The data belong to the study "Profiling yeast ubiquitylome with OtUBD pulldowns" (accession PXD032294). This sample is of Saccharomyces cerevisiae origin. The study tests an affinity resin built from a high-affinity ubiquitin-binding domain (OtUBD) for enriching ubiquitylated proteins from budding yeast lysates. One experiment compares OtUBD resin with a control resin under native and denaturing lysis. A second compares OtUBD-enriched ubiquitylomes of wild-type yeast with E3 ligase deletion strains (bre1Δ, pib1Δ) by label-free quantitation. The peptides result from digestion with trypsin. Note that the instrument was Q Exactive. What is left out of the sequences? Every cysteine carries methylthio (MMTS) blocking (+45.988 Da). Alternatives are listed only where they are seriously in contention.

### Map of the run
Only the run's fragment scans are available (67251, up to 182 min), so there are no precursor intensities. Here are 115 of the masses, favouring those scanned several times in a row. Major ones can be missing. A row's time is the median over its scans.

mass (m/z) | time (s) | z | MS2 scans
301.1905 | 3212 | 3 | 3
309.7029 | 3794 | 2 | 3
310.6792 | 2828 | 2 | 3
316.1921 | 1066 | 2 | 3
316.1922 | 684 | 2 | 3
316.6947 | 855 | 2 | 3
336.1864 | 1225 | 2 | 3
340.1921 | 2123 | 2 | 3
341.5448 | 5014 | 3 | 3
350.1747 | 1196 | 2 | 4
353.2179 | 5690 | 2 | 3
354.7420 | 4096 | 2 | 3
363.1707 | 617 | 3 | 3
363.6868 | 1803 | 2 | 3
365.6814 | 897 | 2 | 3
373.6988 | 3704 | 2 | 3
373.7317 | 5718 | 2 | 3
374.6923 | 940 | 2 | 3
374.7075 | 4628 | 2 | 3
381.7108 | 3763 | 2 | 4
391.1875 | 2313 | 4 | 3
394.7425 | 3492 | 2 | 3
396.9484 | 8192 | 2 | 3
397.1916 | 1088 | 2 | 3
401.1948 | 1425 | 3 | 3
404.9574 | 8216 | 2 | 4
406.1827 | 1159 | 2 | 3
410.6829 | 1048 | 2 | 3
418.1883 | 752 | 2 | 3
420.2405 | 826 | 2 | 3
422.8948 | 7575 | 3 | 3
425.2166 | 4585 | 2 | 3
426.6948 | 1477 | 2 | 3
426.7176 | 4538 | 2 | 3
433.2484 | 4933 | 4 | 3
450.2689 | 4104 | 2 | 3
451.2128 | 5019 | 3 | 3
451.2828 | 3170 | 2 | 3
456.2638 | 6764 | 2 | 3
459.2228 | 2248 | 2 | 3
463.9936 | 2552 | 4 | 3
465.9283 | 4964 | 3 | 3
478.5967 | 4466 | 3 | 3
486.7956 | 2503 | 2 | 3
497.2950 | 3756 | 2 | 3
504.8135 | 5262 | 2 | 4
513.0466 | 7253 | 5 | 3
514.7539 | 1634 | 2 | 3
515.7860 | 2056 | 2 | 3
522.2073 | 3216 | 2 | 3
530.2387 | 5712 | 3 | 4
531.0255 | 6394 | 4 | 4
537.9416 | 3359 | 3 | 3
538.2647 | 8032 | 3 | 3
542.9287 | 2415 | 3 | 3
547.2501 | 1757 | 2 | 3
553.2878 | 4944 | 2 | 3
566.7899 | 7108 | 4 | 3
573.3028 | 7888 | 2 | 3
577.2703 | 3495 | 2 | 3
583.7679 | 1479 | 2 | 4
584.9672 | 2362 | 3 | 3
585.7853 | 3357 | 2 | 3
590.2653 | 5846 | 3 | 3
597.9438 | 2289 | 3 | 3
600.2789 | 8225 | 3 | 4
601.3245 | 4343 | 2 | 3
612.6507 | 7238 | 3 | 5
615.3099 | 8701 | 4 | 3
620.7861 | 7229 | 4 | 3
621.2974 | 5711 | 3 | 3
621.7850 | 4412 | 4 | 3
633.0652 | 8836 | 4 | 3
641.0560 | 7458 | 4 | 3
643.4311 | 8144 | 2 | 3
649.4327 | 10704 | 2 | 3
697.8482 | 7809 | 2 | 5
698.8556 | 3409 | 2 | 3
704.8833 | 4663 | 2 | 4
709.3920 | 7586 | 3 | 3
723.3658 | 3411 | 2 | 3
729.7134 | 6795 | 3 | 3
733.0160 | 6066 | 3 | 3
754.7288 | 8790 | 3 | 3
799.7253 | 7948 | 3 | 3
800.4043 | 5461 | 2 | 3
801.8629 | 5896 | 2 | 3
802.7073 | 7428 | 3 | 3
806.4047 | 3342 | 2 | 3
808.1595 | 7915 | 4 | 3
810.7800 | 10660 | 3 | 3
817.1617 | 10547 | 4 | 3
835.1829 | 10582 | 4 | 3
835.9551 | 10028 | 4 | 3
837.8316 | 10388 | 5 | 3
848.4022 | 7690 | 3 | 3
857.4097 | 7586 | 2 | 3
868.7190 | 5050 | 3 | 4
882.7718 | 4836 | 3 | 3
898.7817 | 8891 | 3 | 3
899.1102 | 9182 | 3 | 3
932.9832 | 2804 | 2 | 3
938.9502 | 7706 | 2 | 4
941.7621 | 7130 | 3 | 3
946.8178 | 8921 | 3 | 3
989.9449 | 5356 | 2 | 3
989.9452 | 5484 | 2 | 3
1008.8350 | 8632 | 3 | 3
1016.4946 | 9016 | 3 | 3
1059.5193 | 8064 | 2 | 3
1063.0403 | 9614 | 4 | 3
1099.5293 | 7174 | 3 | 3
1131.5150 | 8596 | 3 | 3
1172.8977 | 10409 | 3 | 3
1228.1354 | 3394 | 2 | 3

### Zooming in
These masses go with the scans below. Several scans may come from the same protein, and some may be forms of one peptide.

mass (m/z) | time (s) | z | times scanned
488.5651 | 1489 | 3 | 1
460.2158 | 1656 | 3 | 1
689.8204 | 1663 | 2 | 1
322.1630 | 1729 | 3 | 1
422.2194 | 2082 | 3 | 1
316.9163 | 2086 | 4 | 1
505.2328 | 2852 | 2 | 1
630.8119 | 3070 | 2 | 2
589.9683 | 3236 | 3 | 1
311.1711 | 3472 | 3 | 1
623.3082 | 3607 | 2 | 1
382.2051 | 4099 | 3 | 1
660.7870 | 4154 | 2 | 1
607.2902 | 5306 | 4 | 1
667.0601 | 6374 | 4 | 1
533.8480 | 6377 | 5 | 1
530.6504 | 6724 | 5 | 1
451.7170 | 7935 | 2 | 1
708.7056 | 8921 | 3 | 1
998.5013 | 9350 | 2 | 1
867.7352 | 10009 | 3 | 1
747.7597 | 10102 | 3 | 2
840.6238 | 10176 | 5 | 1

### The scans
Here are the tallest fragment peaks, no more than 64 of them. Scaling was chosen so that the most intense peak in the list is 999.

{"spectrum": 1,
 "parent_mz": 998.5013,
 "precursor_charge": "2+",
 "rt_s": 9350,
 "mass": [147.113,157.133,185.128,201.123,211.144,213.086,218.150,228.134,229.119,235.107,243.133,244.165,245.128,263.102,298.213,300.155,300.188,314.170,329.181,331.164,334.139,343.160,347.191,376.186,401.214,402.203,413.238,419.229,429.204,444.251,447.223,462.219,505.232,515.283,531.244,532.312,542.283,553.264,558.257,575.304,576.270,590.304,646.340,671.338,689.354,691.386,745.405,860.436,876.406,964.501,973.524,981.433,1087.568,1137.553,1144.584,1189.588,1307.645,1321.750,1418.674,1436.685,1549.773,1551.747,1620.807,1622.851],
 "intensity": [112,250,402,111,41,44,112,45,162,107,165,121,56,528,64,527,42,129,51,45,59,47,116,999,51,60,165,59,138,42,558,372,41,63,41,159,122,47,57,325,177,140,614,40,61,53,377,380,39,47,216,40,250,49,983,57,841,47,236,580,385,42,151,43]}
Possible identities: {"FDLALEYGNLDVALDEAK": "almost certain"}
Explained peaks: {"y1": 147.113, "internal-LA-CO": 157.133, "internal-LA": 185.128, "y2-NH3": 201.123, "y2": 218.150, "internal-NL": 228.134, "internal-DL": 229.119, "a2": 235.107, "internal-LE": 243.133, "b2": 263.102, "internal-LAL": 298.213, "internal-DLA": 300.155, "internal-ALE": 314.170, "y3-H2O": 329.181, "internal-NLD": 343.160, "y3": 347.191, "b3": 376.186, "internal-DLAL": 413.238, "a4": 419.229, "b4": 447.223, "y4": 462.219, "y5": 575.304, "y6": 646.340, "b6-H2O": 671.338, "b6": 689.354, "y7": 745.405, "y8": 860.436, "y9": 973.524, "y10": 1087.568, "y11": 1144.584, "y12": 1307.645, "y13-H2O": 1418.674, "y13": 1436.685, "y14": 1549.773, "y15": 1620.807}

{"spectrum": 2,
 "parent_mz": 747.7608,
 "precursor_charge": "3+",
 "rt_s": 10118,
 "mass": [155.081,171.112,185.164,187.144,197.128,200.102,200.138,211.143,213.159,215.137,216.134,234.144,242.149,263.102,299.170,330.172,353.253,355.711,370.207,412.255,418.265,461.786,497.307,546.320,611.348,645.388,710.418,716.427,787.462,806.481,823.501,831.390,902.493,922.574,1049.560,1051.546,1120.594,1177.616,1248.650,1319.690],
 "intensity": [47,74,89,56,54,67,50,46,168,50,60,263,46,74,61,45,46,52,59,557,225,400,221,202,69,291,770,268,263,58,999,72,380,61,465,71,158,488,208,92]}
Possible identities: {"NSKLPAVLVAAGAFDAAVQALSK": "almost certain"}
Explained peaks: {"internal-AV": 171.112, "internal-VL-CO": 185.164, "internal-QA": 200.102, "internal-LP": 211.143, "internal-VL": 213.159, "y2-H2O": 216.134, "y2": 234.144, "internal-VAA": 242.149, "internal-FD": 263.102, "internal-AVQ": 299.170, "b3": 330.172, "b7²⁺": 355.711, "internal-AAVQ": 370.207, "b8²⁺": 412.255, "y4": 418.265, "b9²⁺": 461.786, "b10²⁺": 497.307, "y5": 546.320, "b6": 611.348, "y6": 645.388, "b7": 710.418, "y7": 716.427, "y8": 787.462, "b8-NH3": 806.481, "b8": 823.501, "y9": 902.493, "b9": 922.574, "y10": 1049.560, "y11": 1120.594, "y12": 1177.616, "y13": 1248.650, "y14": 1319.690}

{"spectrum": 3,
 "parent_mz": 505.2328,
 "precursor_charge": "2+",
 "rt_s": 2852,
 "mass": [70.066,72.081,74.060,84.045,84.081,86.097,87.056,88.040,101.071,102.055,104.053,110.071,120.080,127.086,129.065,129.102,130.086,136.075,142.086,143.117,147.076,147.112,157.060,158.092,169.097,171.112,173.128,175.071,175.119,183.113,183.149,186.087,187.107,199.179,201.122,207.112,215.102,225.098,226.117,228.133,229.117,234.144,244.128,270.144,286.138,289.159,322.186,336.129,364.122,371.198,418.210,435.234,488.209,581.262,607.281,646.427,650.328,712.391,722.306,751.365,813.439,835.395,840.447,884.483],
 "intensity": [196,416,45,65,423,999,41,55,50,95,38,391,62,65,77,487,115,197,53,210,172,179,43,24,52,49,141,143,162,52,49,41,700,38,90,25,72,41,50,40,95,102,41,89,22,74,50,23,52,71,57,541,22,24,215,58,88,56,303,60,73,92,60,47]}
Possible identities: {"SSLDGDPYR": "almost certain"}
Explained peaks: {"imm P": 70.066, "imm L/I": 86.097, "imm D": 88.040, "imm Y": 136.075, "a2": 147.076, "b2-H2O": 157.060, "y1-NH3": 158.092, "b2": 175.071, "y1": 175.119, "b3-H2O": 270.144, "internal-LDG": 286.138, "y3-NH3": 418.210, "y3": 435.234, "y5": 607.281, "y6": 722.306, "y7": 835.395}

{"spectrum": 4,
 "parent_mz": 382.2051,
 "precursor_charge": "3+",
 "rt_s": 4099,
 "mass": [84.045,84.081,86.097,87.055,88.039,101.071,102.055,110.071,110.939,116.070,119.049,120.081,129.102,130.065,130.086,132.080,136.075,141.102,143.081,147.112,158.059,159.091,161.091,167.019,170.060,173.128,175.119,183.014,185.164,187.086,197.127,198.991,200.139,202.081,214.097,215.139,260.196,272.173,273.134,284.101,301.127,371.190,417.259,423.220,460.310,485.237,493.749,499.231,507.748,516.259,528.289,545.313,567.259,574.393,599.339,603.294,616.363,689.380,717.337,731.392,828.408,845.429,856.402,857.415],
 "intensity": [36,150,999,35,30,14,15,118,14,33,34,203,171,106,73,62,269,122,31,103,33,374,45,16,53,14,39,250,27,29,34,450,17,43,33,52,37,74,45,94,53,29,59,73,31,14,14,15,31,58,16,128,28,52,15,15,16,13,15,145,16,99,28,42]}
Possible identities: {"IWNWQNRK": "almost certain"}
Explained peaks: {"imm Q-NH3": 84.045, "imm K-NH3": 84.081, "imm L/I": 86.097, "imm N": 87.055, "imm Q": 101.071, "y1-H2O": 129.102, "y1-NH3": 130.086, "y1": 147.112, "imm W": 159.091, "a2": 272.173, "internal-WN-CO": 273.134, "internal-WN": 301.127, "y3": 417.259, "y6²⁺": 423.220, "y7-NH3²⁺": 507.748, "y7²⁺": 516.259, "y4-NH3": 528.289, "y4": 545.313, "y5": 731.392, "y6-NH3": 828.408, "y6": 845.429}

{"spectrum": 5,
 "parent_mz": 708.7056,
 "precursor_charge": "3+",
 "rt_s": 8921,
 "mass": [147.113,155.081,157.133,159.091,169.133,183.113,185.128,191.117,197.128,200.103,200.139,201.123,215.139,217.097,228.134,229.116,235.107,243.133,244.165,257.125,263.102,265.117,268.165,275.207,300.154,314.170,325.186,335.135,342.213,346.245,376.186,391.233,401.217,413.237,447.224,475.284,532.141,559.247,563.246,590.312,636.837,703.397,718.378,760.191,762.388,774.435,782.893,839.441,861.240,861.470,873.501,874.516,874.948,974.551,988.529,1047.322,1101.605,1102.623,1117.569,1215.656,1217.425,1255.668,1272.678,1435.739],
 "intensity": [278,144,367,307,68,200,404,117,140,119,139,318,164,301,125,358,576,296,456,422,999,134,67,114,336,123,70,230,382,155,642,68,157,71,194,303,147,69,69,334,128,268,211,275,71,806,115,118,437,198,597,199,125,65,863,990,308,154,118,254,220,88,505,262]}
Compared with scan 1, this peptide measures about 128.11 Da heavier. Shared peaks include that scan's b2, b3, b4 and y1. Shifted by that mass: that scan's y4 to 590.312 (y5 here), y5 to 703.397 (y6 here), y6 to 774.435 (y7 here), y7 to 873.501 (y8 here), y8 to 988.529 (y9 here).
Possible identities: {"FDLALEYGNLDVALDEAKK": "highly likely"}
Explained peaks: {"y1": 147.113, "internal-LA-CO": 157.133, "internal-LA": 185.128, "internal-AK": 200.139, "internal-DL-CO": 201.123, "internal-LE-CO": 215.139, "internal-NL": 228.134, "internal-DL": 229.116, "a2": 235.107, "internal-LE": 243.133, "b2": 263.102, "y2": 275.207, "internal-DLA": 300.154, "internal-ALE": 314.170, "internal-YGN": 335.135, "y3": 346.245, "b3": 376.186, "internal-DLAL": 413.237, "b4": 447.224, "y4": 475.284, "y5": 590.312, "y12²⁺": 636.837, "y6": 703.397, "y13²⁺": 718.378, "y7": 774.435, "y14²⁺": 782.893, "y15²⁺": 839.441, "y8": 873.501, "y16²⁺": 874.948, "y9": 988.529, "y10": 1101.605, "y11": 1215.656, "y12": 1272.678, "y13": 1435.739}

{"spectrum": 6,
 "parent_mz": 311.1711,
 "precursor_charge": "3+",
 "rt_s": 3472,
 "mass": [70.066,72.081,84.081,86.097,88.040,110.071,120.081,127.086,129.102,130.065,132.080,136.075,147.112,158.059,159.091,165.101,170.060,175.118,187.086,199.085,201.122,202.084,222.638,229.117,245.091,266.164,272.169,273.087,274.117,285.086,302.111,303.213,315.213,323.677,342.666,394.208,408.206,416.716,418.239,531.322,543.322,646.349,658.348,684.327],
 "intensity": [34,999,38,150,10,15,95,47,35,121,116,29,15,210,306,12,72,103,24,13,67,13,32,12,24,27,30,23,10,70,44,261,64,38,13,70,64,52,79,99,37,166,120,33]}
Possible identities: {"VWDLDKR": "almost certain"}
Explained peaks: {"imm V": 72.081, "imm K-NH3": 84.081, "imm L/I": 86.097, "imm D": 88.040, "imm W": 159.091, "y1": 175.118, "internal-DL-CO": 201.122, "internal-DL": 229.117, "y4²⁺": 266.164, "internal-WD-CO": 274.117, "internal-WD": 302.111, "y2": 303.213, "y5²⁺": 323.677, "y6-NH3²⁺": 408.206, "y6²⁺": 416.716, "y3": 418.239, "y4": 531.322, "y5": 646.349}

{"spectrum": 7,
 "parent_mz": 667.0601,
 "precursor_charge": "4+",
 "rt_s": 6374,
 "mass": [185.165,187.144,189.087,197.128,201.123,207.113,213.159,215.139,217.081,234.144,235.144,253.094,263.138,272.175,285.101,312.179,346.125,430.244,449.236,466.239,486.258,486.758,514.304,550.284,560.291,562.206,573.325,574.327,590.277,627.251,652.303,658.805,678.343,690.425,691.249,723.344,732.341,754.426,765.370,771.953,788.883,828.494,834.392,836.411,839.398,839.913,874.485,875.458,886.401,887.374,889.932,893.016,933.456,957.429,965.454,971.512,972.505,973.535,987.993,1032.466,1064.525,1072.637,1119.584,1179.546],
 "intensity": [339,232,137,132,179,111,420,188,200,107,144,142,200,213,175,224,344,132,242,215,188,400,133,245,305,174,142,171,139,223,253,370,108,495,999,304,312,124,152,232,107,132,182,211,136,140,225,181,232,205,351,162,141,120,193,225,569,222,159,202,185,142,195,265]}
Possible identities: {"HM[Oxidation]YNEPVTTLFHDVEASQTHHR": "almost certain"}
Explained peaks: {"b2": 285.101, "y2": 312.179, "b5²⁺": 346.125, "y3": 449.236, "y4": 550.284, "b4": 562.206, "y10²⁺": 590.277, "b5-CH4SO": 627.251, "y11²⁺": 658.805, "y5": 678.343, "b5": 691.249, "y12²⁺": 732.341, "y6": 765.370, "y13²⁺": 788.883, "y7": 836.411, "b7": 887.374, "y15²⁺": 889.932, "y8": 965.454, "y17²⁺": 987.993, "y9": 1064.525, "y10": 1179.546}

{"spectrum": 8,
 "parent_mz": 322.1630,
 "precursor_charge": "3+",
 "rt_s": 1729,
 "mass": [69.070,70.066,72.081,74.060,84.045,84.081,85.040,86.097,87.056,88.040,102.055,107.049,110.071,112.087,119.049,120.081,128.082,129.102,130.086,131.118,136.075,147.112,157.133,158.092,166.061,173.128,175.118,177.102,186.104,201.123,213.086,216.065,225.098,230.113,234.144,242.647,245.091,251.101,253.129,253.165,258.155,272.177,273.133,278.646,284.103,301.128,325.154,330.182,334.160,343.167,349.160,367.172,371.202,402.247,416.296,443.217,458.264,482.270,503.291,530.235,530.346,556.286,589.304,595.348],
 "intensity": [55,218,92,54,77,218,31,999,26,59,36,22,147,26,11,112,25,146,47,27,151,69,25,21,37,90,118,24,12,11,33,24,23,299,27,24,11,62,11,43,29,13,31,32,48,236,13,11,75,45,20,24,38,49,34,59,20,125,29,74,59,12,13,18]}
Possible identities: no peptide assigned

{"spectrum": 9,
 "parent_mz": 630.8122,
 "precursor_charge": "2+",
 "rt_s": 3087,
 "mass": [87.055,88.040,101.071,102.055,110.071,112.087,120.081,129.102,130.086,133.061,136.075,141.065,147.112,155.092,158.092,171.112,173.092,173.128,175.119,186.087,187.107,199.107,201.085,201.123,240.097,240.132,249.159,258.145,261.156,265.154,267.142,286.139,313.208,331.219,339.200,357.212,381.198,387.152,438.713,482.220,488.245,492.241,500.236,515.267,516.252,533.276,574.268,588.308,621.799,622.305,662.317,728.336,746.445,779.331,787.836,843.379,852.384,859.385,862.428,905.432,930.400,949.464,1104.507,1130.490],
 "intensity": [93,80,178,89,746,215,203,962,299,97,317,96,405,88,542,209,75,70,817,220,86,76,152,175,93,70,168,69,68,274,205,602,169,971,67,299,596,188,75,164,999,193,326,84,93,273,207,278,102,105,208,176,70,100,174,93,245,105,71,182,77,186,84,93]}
Possible identities: {"IGDVDIDSDRR": "almost certain"}
Explained peaks: {"imm D": 88.040, "imm R-NH3": 112.087, "y1-NH3": 158.092, "b2": 171.112, "y1": 175.119, "a3": 258.145, "b3": 286.139, "y2-H2O": 313.208, "y2": 331.219, "y6²⁺": 381.198, "internal-GDVD": 387.152, "y7²⁺": 438.713, "b5-H2O": 482.220, "y8²⁺": 488.245, "b5": 500.236, "y4-H2O": 515.267, "y4-NH3": 516.252, "y4": 533.276, "y10²⁺": 574.268, "prec-H2O²⁺": 621.799, "prec-NH3²⁺": 622.305, "b7": 728.336, "y7-NH3": 859.385, "b9": 930.400}

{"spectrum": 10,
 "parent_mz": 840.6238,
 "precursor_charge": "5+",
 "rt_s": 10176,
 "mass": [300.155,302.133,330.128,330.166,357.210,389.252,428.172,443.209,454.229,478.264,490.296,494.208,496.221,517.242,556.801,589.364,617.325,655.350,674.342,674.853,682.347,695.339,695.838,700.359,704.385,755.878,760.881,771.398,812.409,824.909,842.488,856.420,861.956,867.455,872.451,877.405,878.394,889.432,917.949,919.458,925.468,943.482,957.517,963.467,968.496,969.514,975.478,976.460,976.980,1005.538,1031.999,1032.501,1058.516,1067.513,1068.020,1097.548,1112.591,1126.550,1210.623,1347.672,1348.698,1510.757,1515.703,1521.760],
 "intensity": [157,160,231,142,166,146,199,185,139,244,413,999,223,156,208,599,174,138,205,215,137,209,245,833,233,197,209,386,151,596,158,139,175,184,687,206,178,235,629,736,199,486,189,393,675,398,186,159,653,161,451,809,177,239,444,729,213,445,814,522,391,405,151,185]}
Possible identities: {"FIGSIHHEHTFTLQEGLDALDDVIYHLETYDVTTIR": "almost certain"}
Explained peaks: {"internal-EGL": 300.155, "internal-DDV": 330.128, "y3": 389.252, "internal-LDDV": 443.209, "y4": 490.296, "y5": 589.364, "b6": 655.350, "y11²⁺": 674.342, "b12-H2O²⁺": 695.339, "b12-H2O²⁺ M+1": 695.838, "y6": 704.385, "y12²⁺": 755.878, "b13²⁺": 760.881, "y13²⁺": 812.409, "b14²⁺": 824.909, "y14²⁺": 861.956, "y7": 867.455, "b15²⁺": 889.432, "b16²⁺": 917.949, "y15²⁺": 919.458, "y8": 968.496, "y16²⁺": 976.980, "b18²⁺": 1031.999, "b18²⁺ M+1": 1032.501, "b9": 1058.516, "b19²⁺": 1067.513, "b19²⁺ M+1": 1068.020, "y9": 1097.548, "y19²⁺": 1126.550, "y10": 1210.623, "y11": 1347.672, "y12": 1510.757}

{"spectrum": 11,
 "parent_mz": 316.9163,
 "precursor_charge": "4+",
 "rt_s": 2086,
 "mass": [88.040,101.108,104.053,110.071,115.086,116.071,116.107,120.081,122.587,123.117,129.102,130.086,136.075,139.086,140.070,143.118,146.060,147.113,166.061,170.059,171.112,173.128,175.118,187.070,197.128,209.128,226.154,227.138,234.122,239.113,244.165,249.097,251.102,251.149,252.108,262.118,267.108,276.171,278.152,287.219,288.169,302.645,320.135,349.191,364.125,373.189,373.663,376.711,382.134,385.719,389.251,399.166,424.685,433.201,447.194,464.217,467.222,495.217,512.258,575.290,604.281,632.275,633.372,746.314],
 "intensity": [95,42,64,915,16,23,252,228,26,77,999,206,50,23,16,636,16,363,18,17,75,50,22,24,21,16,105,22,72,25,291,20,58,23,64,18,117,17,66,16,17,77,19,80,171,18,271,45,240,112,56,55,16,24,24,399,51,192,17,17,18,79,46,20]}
Possible identities: {"HEDIHNFKPK": "almost certain"}
Explained peaks: {"imm D": 88.040, "imm K": 101.108, "imm H": 110.071, "imm F": 120.081, "y2²⁺": 122.587, "y1-H2O": 129.102, "y1-NH3": 130.086, "y1": 147.113, "y2-H2O": 226.154, "y2-NH3": 227.138, "internal-NF-CO": 234.122, "a2": 239.113, "y2": 244.165, "b2-H2O": 249.097, "internal-IH": 251.149, "internal-HN": 252.108, "internal-NF": 262.118, "b2": 267.108, "internal-FK": 276.171, "b3-H2O": 364.125, "b6²⁺": 373.663, "b3": 382.134, "y6²⁺": 385.719, "b7²⁺": 447.194, "a4": 467.222, "b4": 495.217, "internal-IHNF": 512.258, "a5": 604.281, "b5": 632.275, "y5": 633.372, "b6": 746.314}

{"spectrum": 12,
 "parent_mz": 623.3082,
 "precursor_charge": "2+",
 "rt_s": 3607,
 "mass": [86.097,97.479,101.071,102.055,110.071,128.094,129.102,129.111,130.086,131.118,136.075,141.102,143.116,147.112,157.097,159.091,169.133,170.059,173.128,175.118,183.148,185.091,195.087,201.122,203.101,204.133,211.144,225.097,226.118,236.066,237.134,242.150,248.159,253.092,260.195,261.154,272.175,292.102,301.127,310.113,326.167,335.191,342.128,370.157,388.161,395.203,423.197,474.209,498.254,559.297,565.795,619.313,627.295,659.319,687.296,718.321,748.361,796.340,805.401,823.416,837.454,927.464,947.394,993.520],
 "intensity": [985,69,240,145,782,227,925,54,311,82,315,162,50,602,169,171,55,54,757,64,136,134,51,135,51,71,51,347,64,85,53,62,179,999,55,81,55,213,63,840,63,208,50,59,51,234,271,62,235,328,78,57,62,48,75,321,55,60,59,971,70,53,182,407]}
Possible identities: {"DHGLPVEYSTK": "almost certain"}
Explained peaks: {"imm L/I": 86.097, "imm E": 102.055, "imm H": 110.071, "y1-H2O": 129.102, "y1-NH3": 130.086, "imm Y": 136.075, "y1": 147.112, "internal-LP-CO": 183.148, "internal-HG": 195.087, "internal-LP": 211.144, "a2": 225.097, "y2": 248.159, "b2": 253.092, "b3-H2O": 292.102, "b3": 310.113, "internal-PVE": 326.167, "y3": 335.191, "a4": 395.203, "b4": 423.197, "y4": 498.254, "y10²⁺": 565.795, "b6": 619.313, "y5": 627.295, "b7": 748.361, "y7-H2O": 805.401, "y7": 823.416, "y9": 993.520}

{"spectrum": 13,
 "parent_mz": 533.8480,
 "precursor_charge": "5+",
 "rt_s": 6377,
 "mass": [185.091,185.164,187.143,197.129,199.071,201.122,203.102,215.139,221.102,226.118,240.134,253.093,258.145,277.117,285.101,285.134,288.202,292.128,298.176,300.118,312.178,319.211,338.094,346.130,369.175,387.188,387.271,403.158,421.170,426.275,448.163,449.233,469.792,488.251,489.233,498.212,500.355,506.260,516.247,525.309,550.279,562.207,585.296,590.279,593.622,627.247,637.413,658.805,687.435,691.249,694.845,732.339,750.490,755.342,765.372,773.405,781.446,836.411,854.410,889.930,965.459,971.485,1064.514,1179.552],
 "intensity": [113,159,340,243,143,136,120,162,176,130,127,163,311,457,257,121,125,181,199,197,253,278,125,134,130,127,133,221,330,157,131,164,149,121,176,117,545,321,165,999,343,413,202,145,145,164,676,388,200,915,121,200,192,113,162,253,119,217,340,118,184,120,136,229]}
The same neutral mass as scan 7, in a different charge state and at about the same time. The peaks in common include scan 7's y7, y8, y9, y10, y10²⁺, y11²⁺, y12²⁺ and y15²⁺.
Possible identities: {"HM[Oxidation]YNEPVTTLFHDVEASQTHHR": "almost certain"}
Explained peaks: {"b2-CH4SO": 221.102, "b2": 285.101, "internal-PVT": 298.176, "y2": 312.178, "b5²⁺": 346.130, "internal-VEAS": 387.188, "b3": 448.163, "y3": 449.233, "b4-CH4SO": 498.212, "y4": 550.279, "b4": 562.207, "y10²⁺": 590.279, "y15³⁺": 593.622, "b5-CH4SO": 627.247, "y11²⁺": 658.805, "b5": 691.249, "y12²⁺": 732.339, "y6": 765.372, "y7": 836.411, "y15²⁺": 889.930, "y8": 965.459, "y9": 1064.514, "y10": 1179.552}

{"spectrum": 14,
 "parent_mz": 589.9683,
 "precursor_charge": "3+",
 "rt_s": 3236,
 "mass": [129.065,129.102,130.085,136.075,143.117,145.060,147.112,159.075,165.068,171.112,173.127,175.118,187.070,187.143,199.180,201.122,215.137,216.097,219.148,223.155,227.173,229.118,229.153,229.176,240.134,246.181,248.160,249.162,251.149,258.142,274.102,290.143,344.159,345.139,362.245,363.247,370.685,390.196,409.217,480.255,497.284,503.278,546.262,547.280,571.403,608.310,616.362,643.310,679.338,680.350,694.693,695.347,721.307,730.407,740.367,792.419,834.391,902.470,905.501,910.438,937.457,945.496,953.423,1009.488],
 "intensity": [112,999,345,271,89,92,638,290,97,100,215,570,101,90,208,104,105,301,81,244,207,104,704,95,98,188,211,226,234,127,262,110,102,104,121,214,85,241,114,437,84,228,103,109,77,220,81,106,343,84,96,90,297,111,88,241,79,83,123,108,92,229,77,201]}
Possible identities: {"HISAAQSQSQNLINEK": "almost certain"}
Explained peaks: {"y1-H2O": 129.102, "y1-NH3": 130.085, "y1": 147.112, "a2": 223.155, "b2": 251.149, "y2-H2O": 258.142, "y3": 390.196, "b4": 409.217, "b5": 480.255, "y4": 503.278, "b6": 608.310, "y5": 616.362, "y12²⁺": 680.350, "b7": 695.347, "y6": 730.407, "b9": 910.438, "y8": 945.496}
Probable second peptide in the scan: SGELLSGEMKK [z=2] - b2 145.060, b3 274.102, y6 679.338, y7 792.419, y8 905.501

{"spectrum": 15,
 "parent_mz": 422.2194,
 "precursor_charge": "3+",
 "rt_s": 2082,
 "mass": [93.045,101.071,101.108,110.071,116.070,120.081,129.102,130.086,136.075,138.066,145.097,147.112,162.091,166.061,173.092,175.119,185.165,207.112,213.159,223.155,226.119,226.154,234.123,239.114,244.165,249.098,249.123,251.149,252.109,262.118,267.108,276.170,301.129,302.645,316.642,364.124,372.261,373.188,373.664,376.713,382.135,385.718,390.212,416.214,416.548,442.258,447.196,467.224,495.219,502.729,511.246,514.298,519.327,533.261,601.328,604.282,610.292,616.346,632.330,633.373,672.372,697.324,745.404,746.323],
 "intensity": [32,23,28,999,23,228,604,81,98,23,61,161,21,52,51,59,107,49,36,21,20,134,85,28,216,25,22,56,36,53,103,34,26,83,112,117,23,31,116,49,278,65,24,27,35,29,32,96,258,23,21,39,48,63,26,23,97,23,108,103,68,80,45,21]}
The same neutral mass as scan 11, at another charge and at about the same time. Recurring here: scan 11's b4, b6, b6²⁺, b7²⁺, y1, y2, y5 and y6²⁺.
Possible identities: {"HEDIHNFKPK": "almost certain"}
Explained peaks: {"imm K": 101.108, "imm H": 110.071, "imm F": 120.081, "y1-H2O": 129.102, "y1-NH3": 130.086, "y1": 147.112, "internal-IH-CO": 223.155, "y2-H2O": 226.154, "internal-NF-CO": 234.123, "a2": 239.114, "y2": 244.165, "b2-H2O": 249.098, "internal-IH": 251.149, "internal-HN": 252.109, "internal-NF": 262.118, "b2": 267.108, "internal-FK": 276.170, "b5²⁺": 316.642, "b3-H2O": 364.124, "y3": 372.261, "b6²⁺": 373.664, "b3": 382.135, "y6²⁺": 385.718, "internal-NFK": 390.212, "prec-H2O³⁺": 416.214, "prec-NH3³⁺": 416.548, "y7²⁺": 442.258, "b7²⁺": 447.196, "a4": 467.224, "b4": 495.219, "b8-NH3²⁺": 502.729, "b8²⁺": 511.246, "y4": 519.327, "y5-NH3": 616.346, "y5": 633.373, "b6": 746.323}

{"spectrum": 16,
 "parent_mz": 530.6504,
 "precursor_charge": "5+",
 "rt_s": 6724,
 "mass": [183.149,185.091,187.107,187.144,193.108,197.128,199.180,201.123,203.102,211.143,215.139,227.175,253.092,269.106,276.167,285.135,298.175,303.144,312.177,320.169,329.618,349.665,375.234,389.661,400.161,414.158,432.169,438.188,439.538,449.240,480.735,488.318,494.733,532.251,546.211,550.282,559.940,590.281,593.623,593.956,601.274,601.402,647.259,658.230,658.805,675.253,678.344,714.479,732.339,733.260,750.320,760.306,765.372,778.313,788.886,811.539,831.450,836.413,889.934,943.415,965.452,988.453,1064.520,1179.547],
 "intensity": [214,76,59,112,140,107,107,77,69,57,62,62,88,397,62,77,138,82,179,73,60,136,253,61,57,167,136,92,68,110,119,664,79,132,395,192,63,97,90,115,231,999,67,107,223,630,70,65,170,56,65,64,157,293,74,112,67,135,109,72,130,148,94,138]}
Compared with scan 13, this peptide measures about 15.99 Da lighter. The peaks in common include scan 13's y8, y9, y10, y10²⁺, y11²⁺, y12²⁺, y15²⁺ and y15³⁺. Moved by the same mass: scan 13's b2 to 269.106, b3 to 432.169, b4 to 546.211, b5 to 675.253.
Possible identities: {"HMYNEPVTTLFHDVEASQTHHR": "almost certain"}
Explained peaks: {"internal-TT-H2O": 185.091, "internal-TL-CO": 187.144, "internal-PV": 197.128, "internal-VT": 201.123, "internal-TT": 203.102, "internal-TL": 215.139, "internal-HD": 253.092, "b2": 269.106, "internal-FH": 285.135, "internal-PVT": 298.175, "y2": 312.177, "b5-NH3²⁺": 329.618, "internal-FHD": 400.161, "b3-H2O": 414.158, "b3": 432.169, "y11³⁺": 439.538, "y3": 449.240, "b4": 546.211, "y4": 550.282, "y14³⁺": 559.940, "y10²⁺": 590.281, "y15³⁺": 593.623, "y15³⁺ M+1": 593.956, "a5": 647.259, "b5-NH3": 658.230, "y11²⁺": 658.805, "b5": 675.253, "y5": 678.344, "y12²⁺": 732.339, "y6": 765.372, "y13²⁺": 788.886, "y7": 836.413, "y15²⁺": 889.934, "y8": 965.452, "y9": 1064.520, "y10": 1179.547}

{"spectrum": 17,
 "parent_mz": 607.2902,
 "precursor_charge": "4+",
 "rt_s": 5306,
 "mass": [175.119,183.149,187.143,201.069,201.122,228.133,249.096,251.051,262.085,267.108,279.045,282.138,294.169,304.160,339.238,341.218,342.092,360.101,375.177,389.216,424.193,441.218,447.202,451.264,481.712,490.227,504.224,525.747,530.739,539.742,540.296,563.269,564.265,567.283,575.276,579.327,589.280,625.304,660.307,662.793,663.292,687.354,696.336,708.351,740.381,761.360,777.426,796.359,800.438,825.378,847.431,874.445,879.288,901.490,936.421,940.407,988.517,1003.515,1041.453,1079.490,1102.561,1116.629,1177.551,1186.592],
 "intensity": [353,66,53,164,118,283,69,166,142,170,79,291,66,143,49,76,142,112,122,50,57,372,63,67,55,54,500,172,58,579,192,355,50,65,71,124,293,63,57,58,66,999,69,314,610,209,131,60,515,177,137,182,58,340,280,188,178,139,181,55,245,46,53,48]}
Possible identities: {"HRGPDWSGNAVM[Oxidation]NSTIFVHER": "almost certain"}
Explained peaks: {"y1": 175.119, "internal-HE-H2O": 249.096, "internal-M[Oxidation]N": 262.085, "internal-HE": 267.108, "b5²⁺": 282.138, "b2": 294.169, "y2": 304.160, "b6²⁺": 375.177, "y3-NH3": 424.193, "y3": 441.218, "b8²⁺": 447.202, "b9²⁺": 504.224, "b10-H2O²⁺": 530.739, "b10²⁺": 539.742, "y4": 540.296, "b5": 563.269, "b11²⁺": 589.280, "y10²⁺": 625.304, "y17³⁺": 660.307, "b12²⁺": 662.793, "b12²⁺ M+1": 663.292, "y5": 687.354, "y6": 800.438, "y7": 901.490, "y8": 988.517, "y9": 1102.561, "b11": 1177.551}

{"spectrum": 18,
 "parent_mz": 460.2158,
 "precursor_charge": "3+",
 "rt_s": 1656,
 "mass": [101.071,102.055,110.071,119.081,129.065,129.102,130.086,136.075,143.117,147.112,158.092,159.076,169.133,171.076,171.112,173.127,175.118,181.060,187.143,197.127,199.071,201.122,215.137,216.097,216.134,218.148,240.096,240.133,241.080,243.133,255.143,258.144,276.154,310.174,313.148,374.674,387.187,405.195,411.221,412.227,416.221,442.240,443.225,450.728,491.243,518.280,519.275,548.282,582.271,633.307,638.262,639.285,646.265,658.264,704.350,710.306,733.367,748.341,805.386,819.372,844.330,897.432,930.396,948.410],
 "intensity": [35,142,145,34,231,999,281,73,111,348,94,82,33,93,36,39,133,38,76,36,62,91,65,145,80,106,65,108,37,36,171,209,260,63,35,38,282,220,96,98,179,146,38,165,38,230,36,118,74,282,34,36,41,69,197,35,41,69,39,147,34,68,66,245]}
Possible identities: {"TNSKEDADIEEK": "almost certain"}
Explained peaks: {"imm E": 102.055, "y1-H2O": 129.102, "y1-NH3": 130.086, "y1": 147.112, "b2-NH3": 199.071, "internal-IE-CO": 215.137, "b2": 216.097, "internal-SK": 216.134, "internal-IE": 243.133, "y2-H2O": 258.144, "y2": 276.154, "y3-H2O": 387.187, "y3": 405.195, "y4": 518.280, "y10²⁺": 582.271, "y5": 633.307, "y11²⁺": 639.285, "b6-NH3": 658.264, "y6": 704.350, "y7": 819.372, "b8-NH3": 844.330, "y8-H2O": 930.396, "y8": 948.410}

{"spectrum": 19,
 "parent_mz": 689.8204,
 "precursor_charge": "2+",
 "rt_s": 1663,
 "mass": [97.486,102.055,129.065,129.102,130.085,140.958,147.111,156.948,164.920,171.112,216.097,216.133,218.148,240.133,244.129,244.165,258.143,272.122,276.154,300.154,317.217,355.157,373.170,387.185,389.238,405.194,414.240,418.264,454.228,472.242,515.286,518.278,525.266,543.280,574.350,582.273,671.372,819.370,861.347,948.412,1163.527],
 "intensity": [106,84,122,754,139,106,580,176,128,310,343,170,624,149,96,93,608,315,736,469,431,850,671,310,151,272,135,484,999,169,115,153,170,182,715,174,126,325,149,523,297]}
The same neutral mass as scan 18, in a different charge state and at about the same time. Shared peaks include that scan's b2, y1, y2, y3, y4, y7, y8 and y10²⁺.
Possible identities: {"TNSKEDADIEEK": "almost certain"}
Explained peaks: {"imm E": 102.055, "y1-H2O": 129.102, "y1-NH3": 130.085, "y1": 147.111, "b2": 216.097, "y2-H2O": 258.143, "y2": 276.154, "internal-ADI": 300.154, "internal-KED-H2O": 355.157, "internal-KED": 373.170, "y3-H2O": 387.185, "y3": 405.194, "y4": 518.278, "y10²⁺": 582.273, "y7": 819.370, "b8": 861.347, "y8": 948.412, "y10": 1163.527}

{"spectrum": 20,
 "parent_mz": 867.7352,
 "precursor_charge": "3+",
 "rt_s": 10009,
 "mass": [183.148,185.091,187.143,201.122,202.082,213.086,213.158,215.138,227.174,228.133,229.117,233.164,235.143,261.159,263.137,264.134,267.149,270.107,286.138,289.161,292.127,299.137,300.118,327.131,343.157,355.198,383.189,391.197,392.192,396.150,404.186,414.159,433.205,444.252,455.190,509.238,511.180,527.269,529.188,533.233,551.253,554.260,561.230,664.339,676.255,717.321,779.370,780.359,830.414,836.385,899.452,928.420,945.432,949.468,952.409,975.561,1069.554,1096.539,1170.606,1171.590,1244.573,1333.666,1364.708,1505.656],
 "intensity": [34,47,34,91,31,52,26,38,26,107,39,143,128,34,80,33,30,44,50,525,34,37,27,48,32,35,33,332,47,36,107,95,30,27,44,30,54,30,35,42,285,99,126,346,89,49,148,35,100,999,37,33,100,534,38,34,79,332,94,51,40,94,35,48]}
Possible identities: {"YVQYYLDPDSNFFLGDLFDGGR": "almost certain"}
Explained peaks: {"internal-DP-CO": 185.091, "internal-LD-CO": 201.122, "internal-SN": 202.082, "internal-DP": 213.086, "internal-VQ": 228.133, "internal-LD": 229.117, "internal-FL-CO": 233.164, "a2": 235.143, "internal-FL": 261.159, "b2": 263.137, "internal-QY-CO": 264.134, "internal-LGD": 286.138, "y3": 289.161, "internal-QY": 292.127, "internal-YY-CO": 299.137, "internal-PDS": 300.118, "internal-YY": 327.131, "b3": 391.197, "y4": 404.186, "internal-PDSN": 414.159, "internal-FLGD": 433.205, "internal-QYY": 455.190, "y5": 551.253, "b4": 554.260, "internal-PDSNF": 561.230, "y6": 664.339, "b5": 717.321, "y7": 779.370, "y14²⁺": 780.359, "b6": 830.414, "y8": 836.385, "b7": 945.432, "y9": 949.468, "y10": 1096.539, "b12": 1505.656}

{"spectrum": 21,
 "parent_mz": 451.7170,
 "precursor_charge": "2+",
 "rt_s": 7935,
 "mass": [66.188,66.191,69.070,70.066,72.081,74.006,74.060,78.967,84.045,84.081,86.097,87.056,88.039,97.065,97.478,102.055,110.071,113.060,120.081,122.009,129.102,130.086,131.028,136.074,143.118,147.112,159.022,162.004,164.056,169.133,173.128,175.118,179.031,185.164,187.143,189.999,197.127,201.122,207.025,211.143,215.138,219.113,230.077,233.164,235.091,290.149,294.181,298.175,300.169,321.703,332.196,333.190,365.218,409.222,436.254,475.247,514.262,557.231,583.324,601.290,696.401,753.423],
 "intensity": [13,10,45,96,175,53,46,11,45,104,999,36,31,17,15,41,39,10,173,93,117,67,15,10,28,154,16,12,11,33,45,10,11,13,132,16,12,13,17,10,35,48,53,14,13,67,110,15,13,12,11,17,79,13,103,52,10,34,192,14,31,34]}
Possible identities: {"CGIFAAFK": "almost certain"}
Explained peaks: {"imm K-NH3": 84.081, "imm L/I": 86.097, "imm F": 120.081, "a1": 122.009, "y1-H2O": 129.102, "y1-NH3": 130.086, "y1": 147.112, "a2": 179.031, "b2": 207.025, "internal-FA": 219.113, "internal-FAA": 290.149, "y2": 294.181, "internal-IFA": 332.196, "y3": 365.218, "y4": 436.254, "y5": 583.324, "y6": 696.401, "y7": 753.423}

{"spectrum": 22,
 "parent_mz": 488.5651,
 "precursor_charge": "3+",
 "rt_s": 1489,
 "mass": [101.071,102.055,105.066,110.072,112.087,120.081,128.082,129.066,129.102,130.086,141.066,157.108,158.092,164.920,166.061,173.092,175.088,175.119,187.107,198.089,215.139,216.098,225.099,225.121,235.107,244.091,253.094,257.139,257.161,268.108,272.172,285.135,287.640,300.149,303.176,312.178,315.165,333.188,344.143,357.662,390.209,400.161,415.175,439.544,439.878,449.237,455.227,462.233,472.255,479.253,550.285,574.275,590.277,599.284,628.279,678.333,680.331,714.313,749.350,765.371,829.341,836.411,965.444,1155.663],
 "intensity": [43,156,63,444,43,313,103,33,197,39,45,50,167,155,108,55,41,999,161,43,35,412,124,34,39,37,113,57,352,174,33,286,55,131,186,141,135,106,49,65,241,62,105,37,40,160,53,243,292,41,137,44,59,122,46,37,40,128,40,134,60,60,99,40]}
Against scan 16, this peptide measures about 1185.54 Da lighter. Shared peaks include scan 16's y2, y3, y4, y6, y7, y8, y10²⁺ and y11³⁺.
Possible identities: {"FHDVEASQTHHR": "almost certain"}
Explained peaks: {"imm Q": 101.071, "imm E": 102.055, "imm H": 110.072, "imm R-NH3": 112.087, "imm F": 120.081, "y1-H2O": 157.108, "y1-NH3": 158.092, "y1": 175.119, "y3²⁺": 225.121, "a2": 257.139, "b2": 285.135, "y2": 312.178, "internal-DVE": 344.143, "b3": 400.161, "y11³⁺": 439.544, "y11³⁺ M+1": 439.878, "y3": 449.237, "y4": 550.285, "y10²⁺": 590.277, "y6": 765.371, "y7": 836.411, "y8": 965.444}

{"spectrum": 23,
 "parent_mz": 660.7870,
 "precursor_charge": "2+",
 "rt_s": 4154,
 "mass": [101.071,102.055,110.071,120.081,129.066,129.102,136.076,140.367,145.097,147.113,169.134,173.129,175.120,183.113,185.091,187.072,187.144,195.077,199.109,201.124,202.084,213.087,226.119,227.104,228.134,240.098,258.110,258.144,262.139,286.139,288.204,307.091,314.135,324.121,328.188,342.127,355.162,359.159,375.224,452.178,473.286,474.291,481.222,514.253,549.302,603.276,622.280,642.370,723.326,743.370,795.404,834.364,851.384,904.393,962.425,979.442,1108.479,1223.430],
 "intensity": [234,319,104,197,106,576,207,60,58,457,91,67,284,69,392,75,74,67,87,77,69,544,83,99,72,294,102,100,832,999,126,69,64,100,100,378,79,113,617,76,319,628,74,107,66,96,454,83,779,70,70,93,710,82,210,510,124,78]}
Possible identities: {"DPEQQTCGQLR": "almost certain"}
Explained peaks: {"imm Q": 101.071, "imm E": 102.055, "y1": 175.120, "a2": 185.091, "b2-H2O": 195.077, "internal-PE-CO": 199.109, "b2": 213.087, "internal-PE": 227.104, "internal-EQ-H2O": 240.098, "internal-EQ": 258.110, "y2": 288.204, "a3": 314.135, "b3-H2O": 324.121, "b3": 342.127, "internal-PEQ": 355.162, "b4-H2O": 452.178, "y4": 473.286, "y8-H2O²⁺": 481.222, "y10²⁺": 603.276, "y5": 622.280, "y6": 723.326, "y7-NH3": 834.364, "y7": 851.384, "y8-NH3": 962.425, "y8": 979.442, "y9": 1108.479}

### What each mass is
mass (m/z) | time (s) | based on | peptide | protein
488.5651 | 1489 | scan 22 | FHDVEASQTHHR | CAN1
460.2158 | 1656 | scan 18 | TNSKEDADIEEK | CAN1
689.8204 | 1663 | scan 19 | TNSKEDADIEEK | CAN1
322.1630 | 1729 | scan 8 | no label | -
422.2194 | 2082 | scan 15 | HEDIHNFKPK | ASN2
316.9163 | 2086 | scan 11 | HEDIHNFKPK | ASN2
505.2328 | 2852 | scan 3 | SSLDGDPYR | NIC96
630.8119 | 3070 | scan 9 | IGDVDIDSDRR | CAN1
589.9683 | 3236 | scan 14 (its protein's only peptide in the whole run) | HISAAQSQSQNLINEK | SKN1 (rests on one peptide)
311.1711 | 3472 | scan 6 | VWDLDKR | COP1
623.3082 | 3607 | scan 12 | DHGLPVEYSTK | NIC96
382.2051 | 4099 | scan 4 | IWNWQNRK | COP1
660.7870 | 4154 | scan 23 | DPEQQTCGQLR | CDC1
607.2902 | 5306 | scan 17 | HRGPDWSGNAVM[Oxidation]NSTIFVHER | ASN2
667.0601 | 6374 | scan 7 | HM[Oxidation]YNEPVTTLFHDVEASQTHHR | CAN1
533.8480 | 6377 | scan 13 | HM[Oxidation]YNEPVTTLFHDVEASQTHHR | CAN1
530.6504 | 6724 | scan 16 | HMYNEPVTTLFHDVEASQTHHR | CAN1
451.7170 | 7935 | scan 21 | CGIFAAFK | ASN2
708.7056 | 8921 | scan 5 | FDLALEYGNLDVALDEAKK | COP1
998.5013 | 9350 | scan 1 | FDLALEYGNLDVALDEAK | COP1
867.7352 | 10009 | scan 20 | YVQYYLDPDSNFFLGDLFDGGR | CDC1
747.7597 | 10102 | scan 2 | NSKLPAVLVAAGAFDAAVQALSK | COP1
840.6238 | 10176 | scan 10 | FIGSIHHEHTFTLQEGLDALDDVIYHLETYDVTTIR | ASN2 (or a close relative)

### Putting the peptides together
- Scans 1, 2, 4, 5 and 6: 5 peptides of Coatomer subunit alpha (COP1, P53622). These scans cover residues 121-128, 279-285, 653-671 and 907-929 of its 1201 residues.
- Scans 3 and 12: 2 peptides of Nucleoporin NIC96 (NIC96, P34077). These scans cover residues 379-389 and 400-408 of its 839 residues.
- Scans 7, 9, 13, 16, 18, 19 and 22: 4 peptides of Arginine permease CAN1 (CAN1, P04817). These scans cover residues 2-35 and 556-566 of its 590 residues.
- Scans 10, 11, 15, 17 and 21: 4 peptides of Asparagine synthetase [glutamine-hydrolyzing] 2 (ASN2, P49090). These scans cover residues 2-19, 29-49 and 308-343 of its 572 residues. 1 of the peptides could also come from a close relative.
- Scans 20 and 23: 2 peptides of Cell division control protein 1 (CDC1, P40986). These scans cover residues 129-150 and 265-275 of its 491 residues.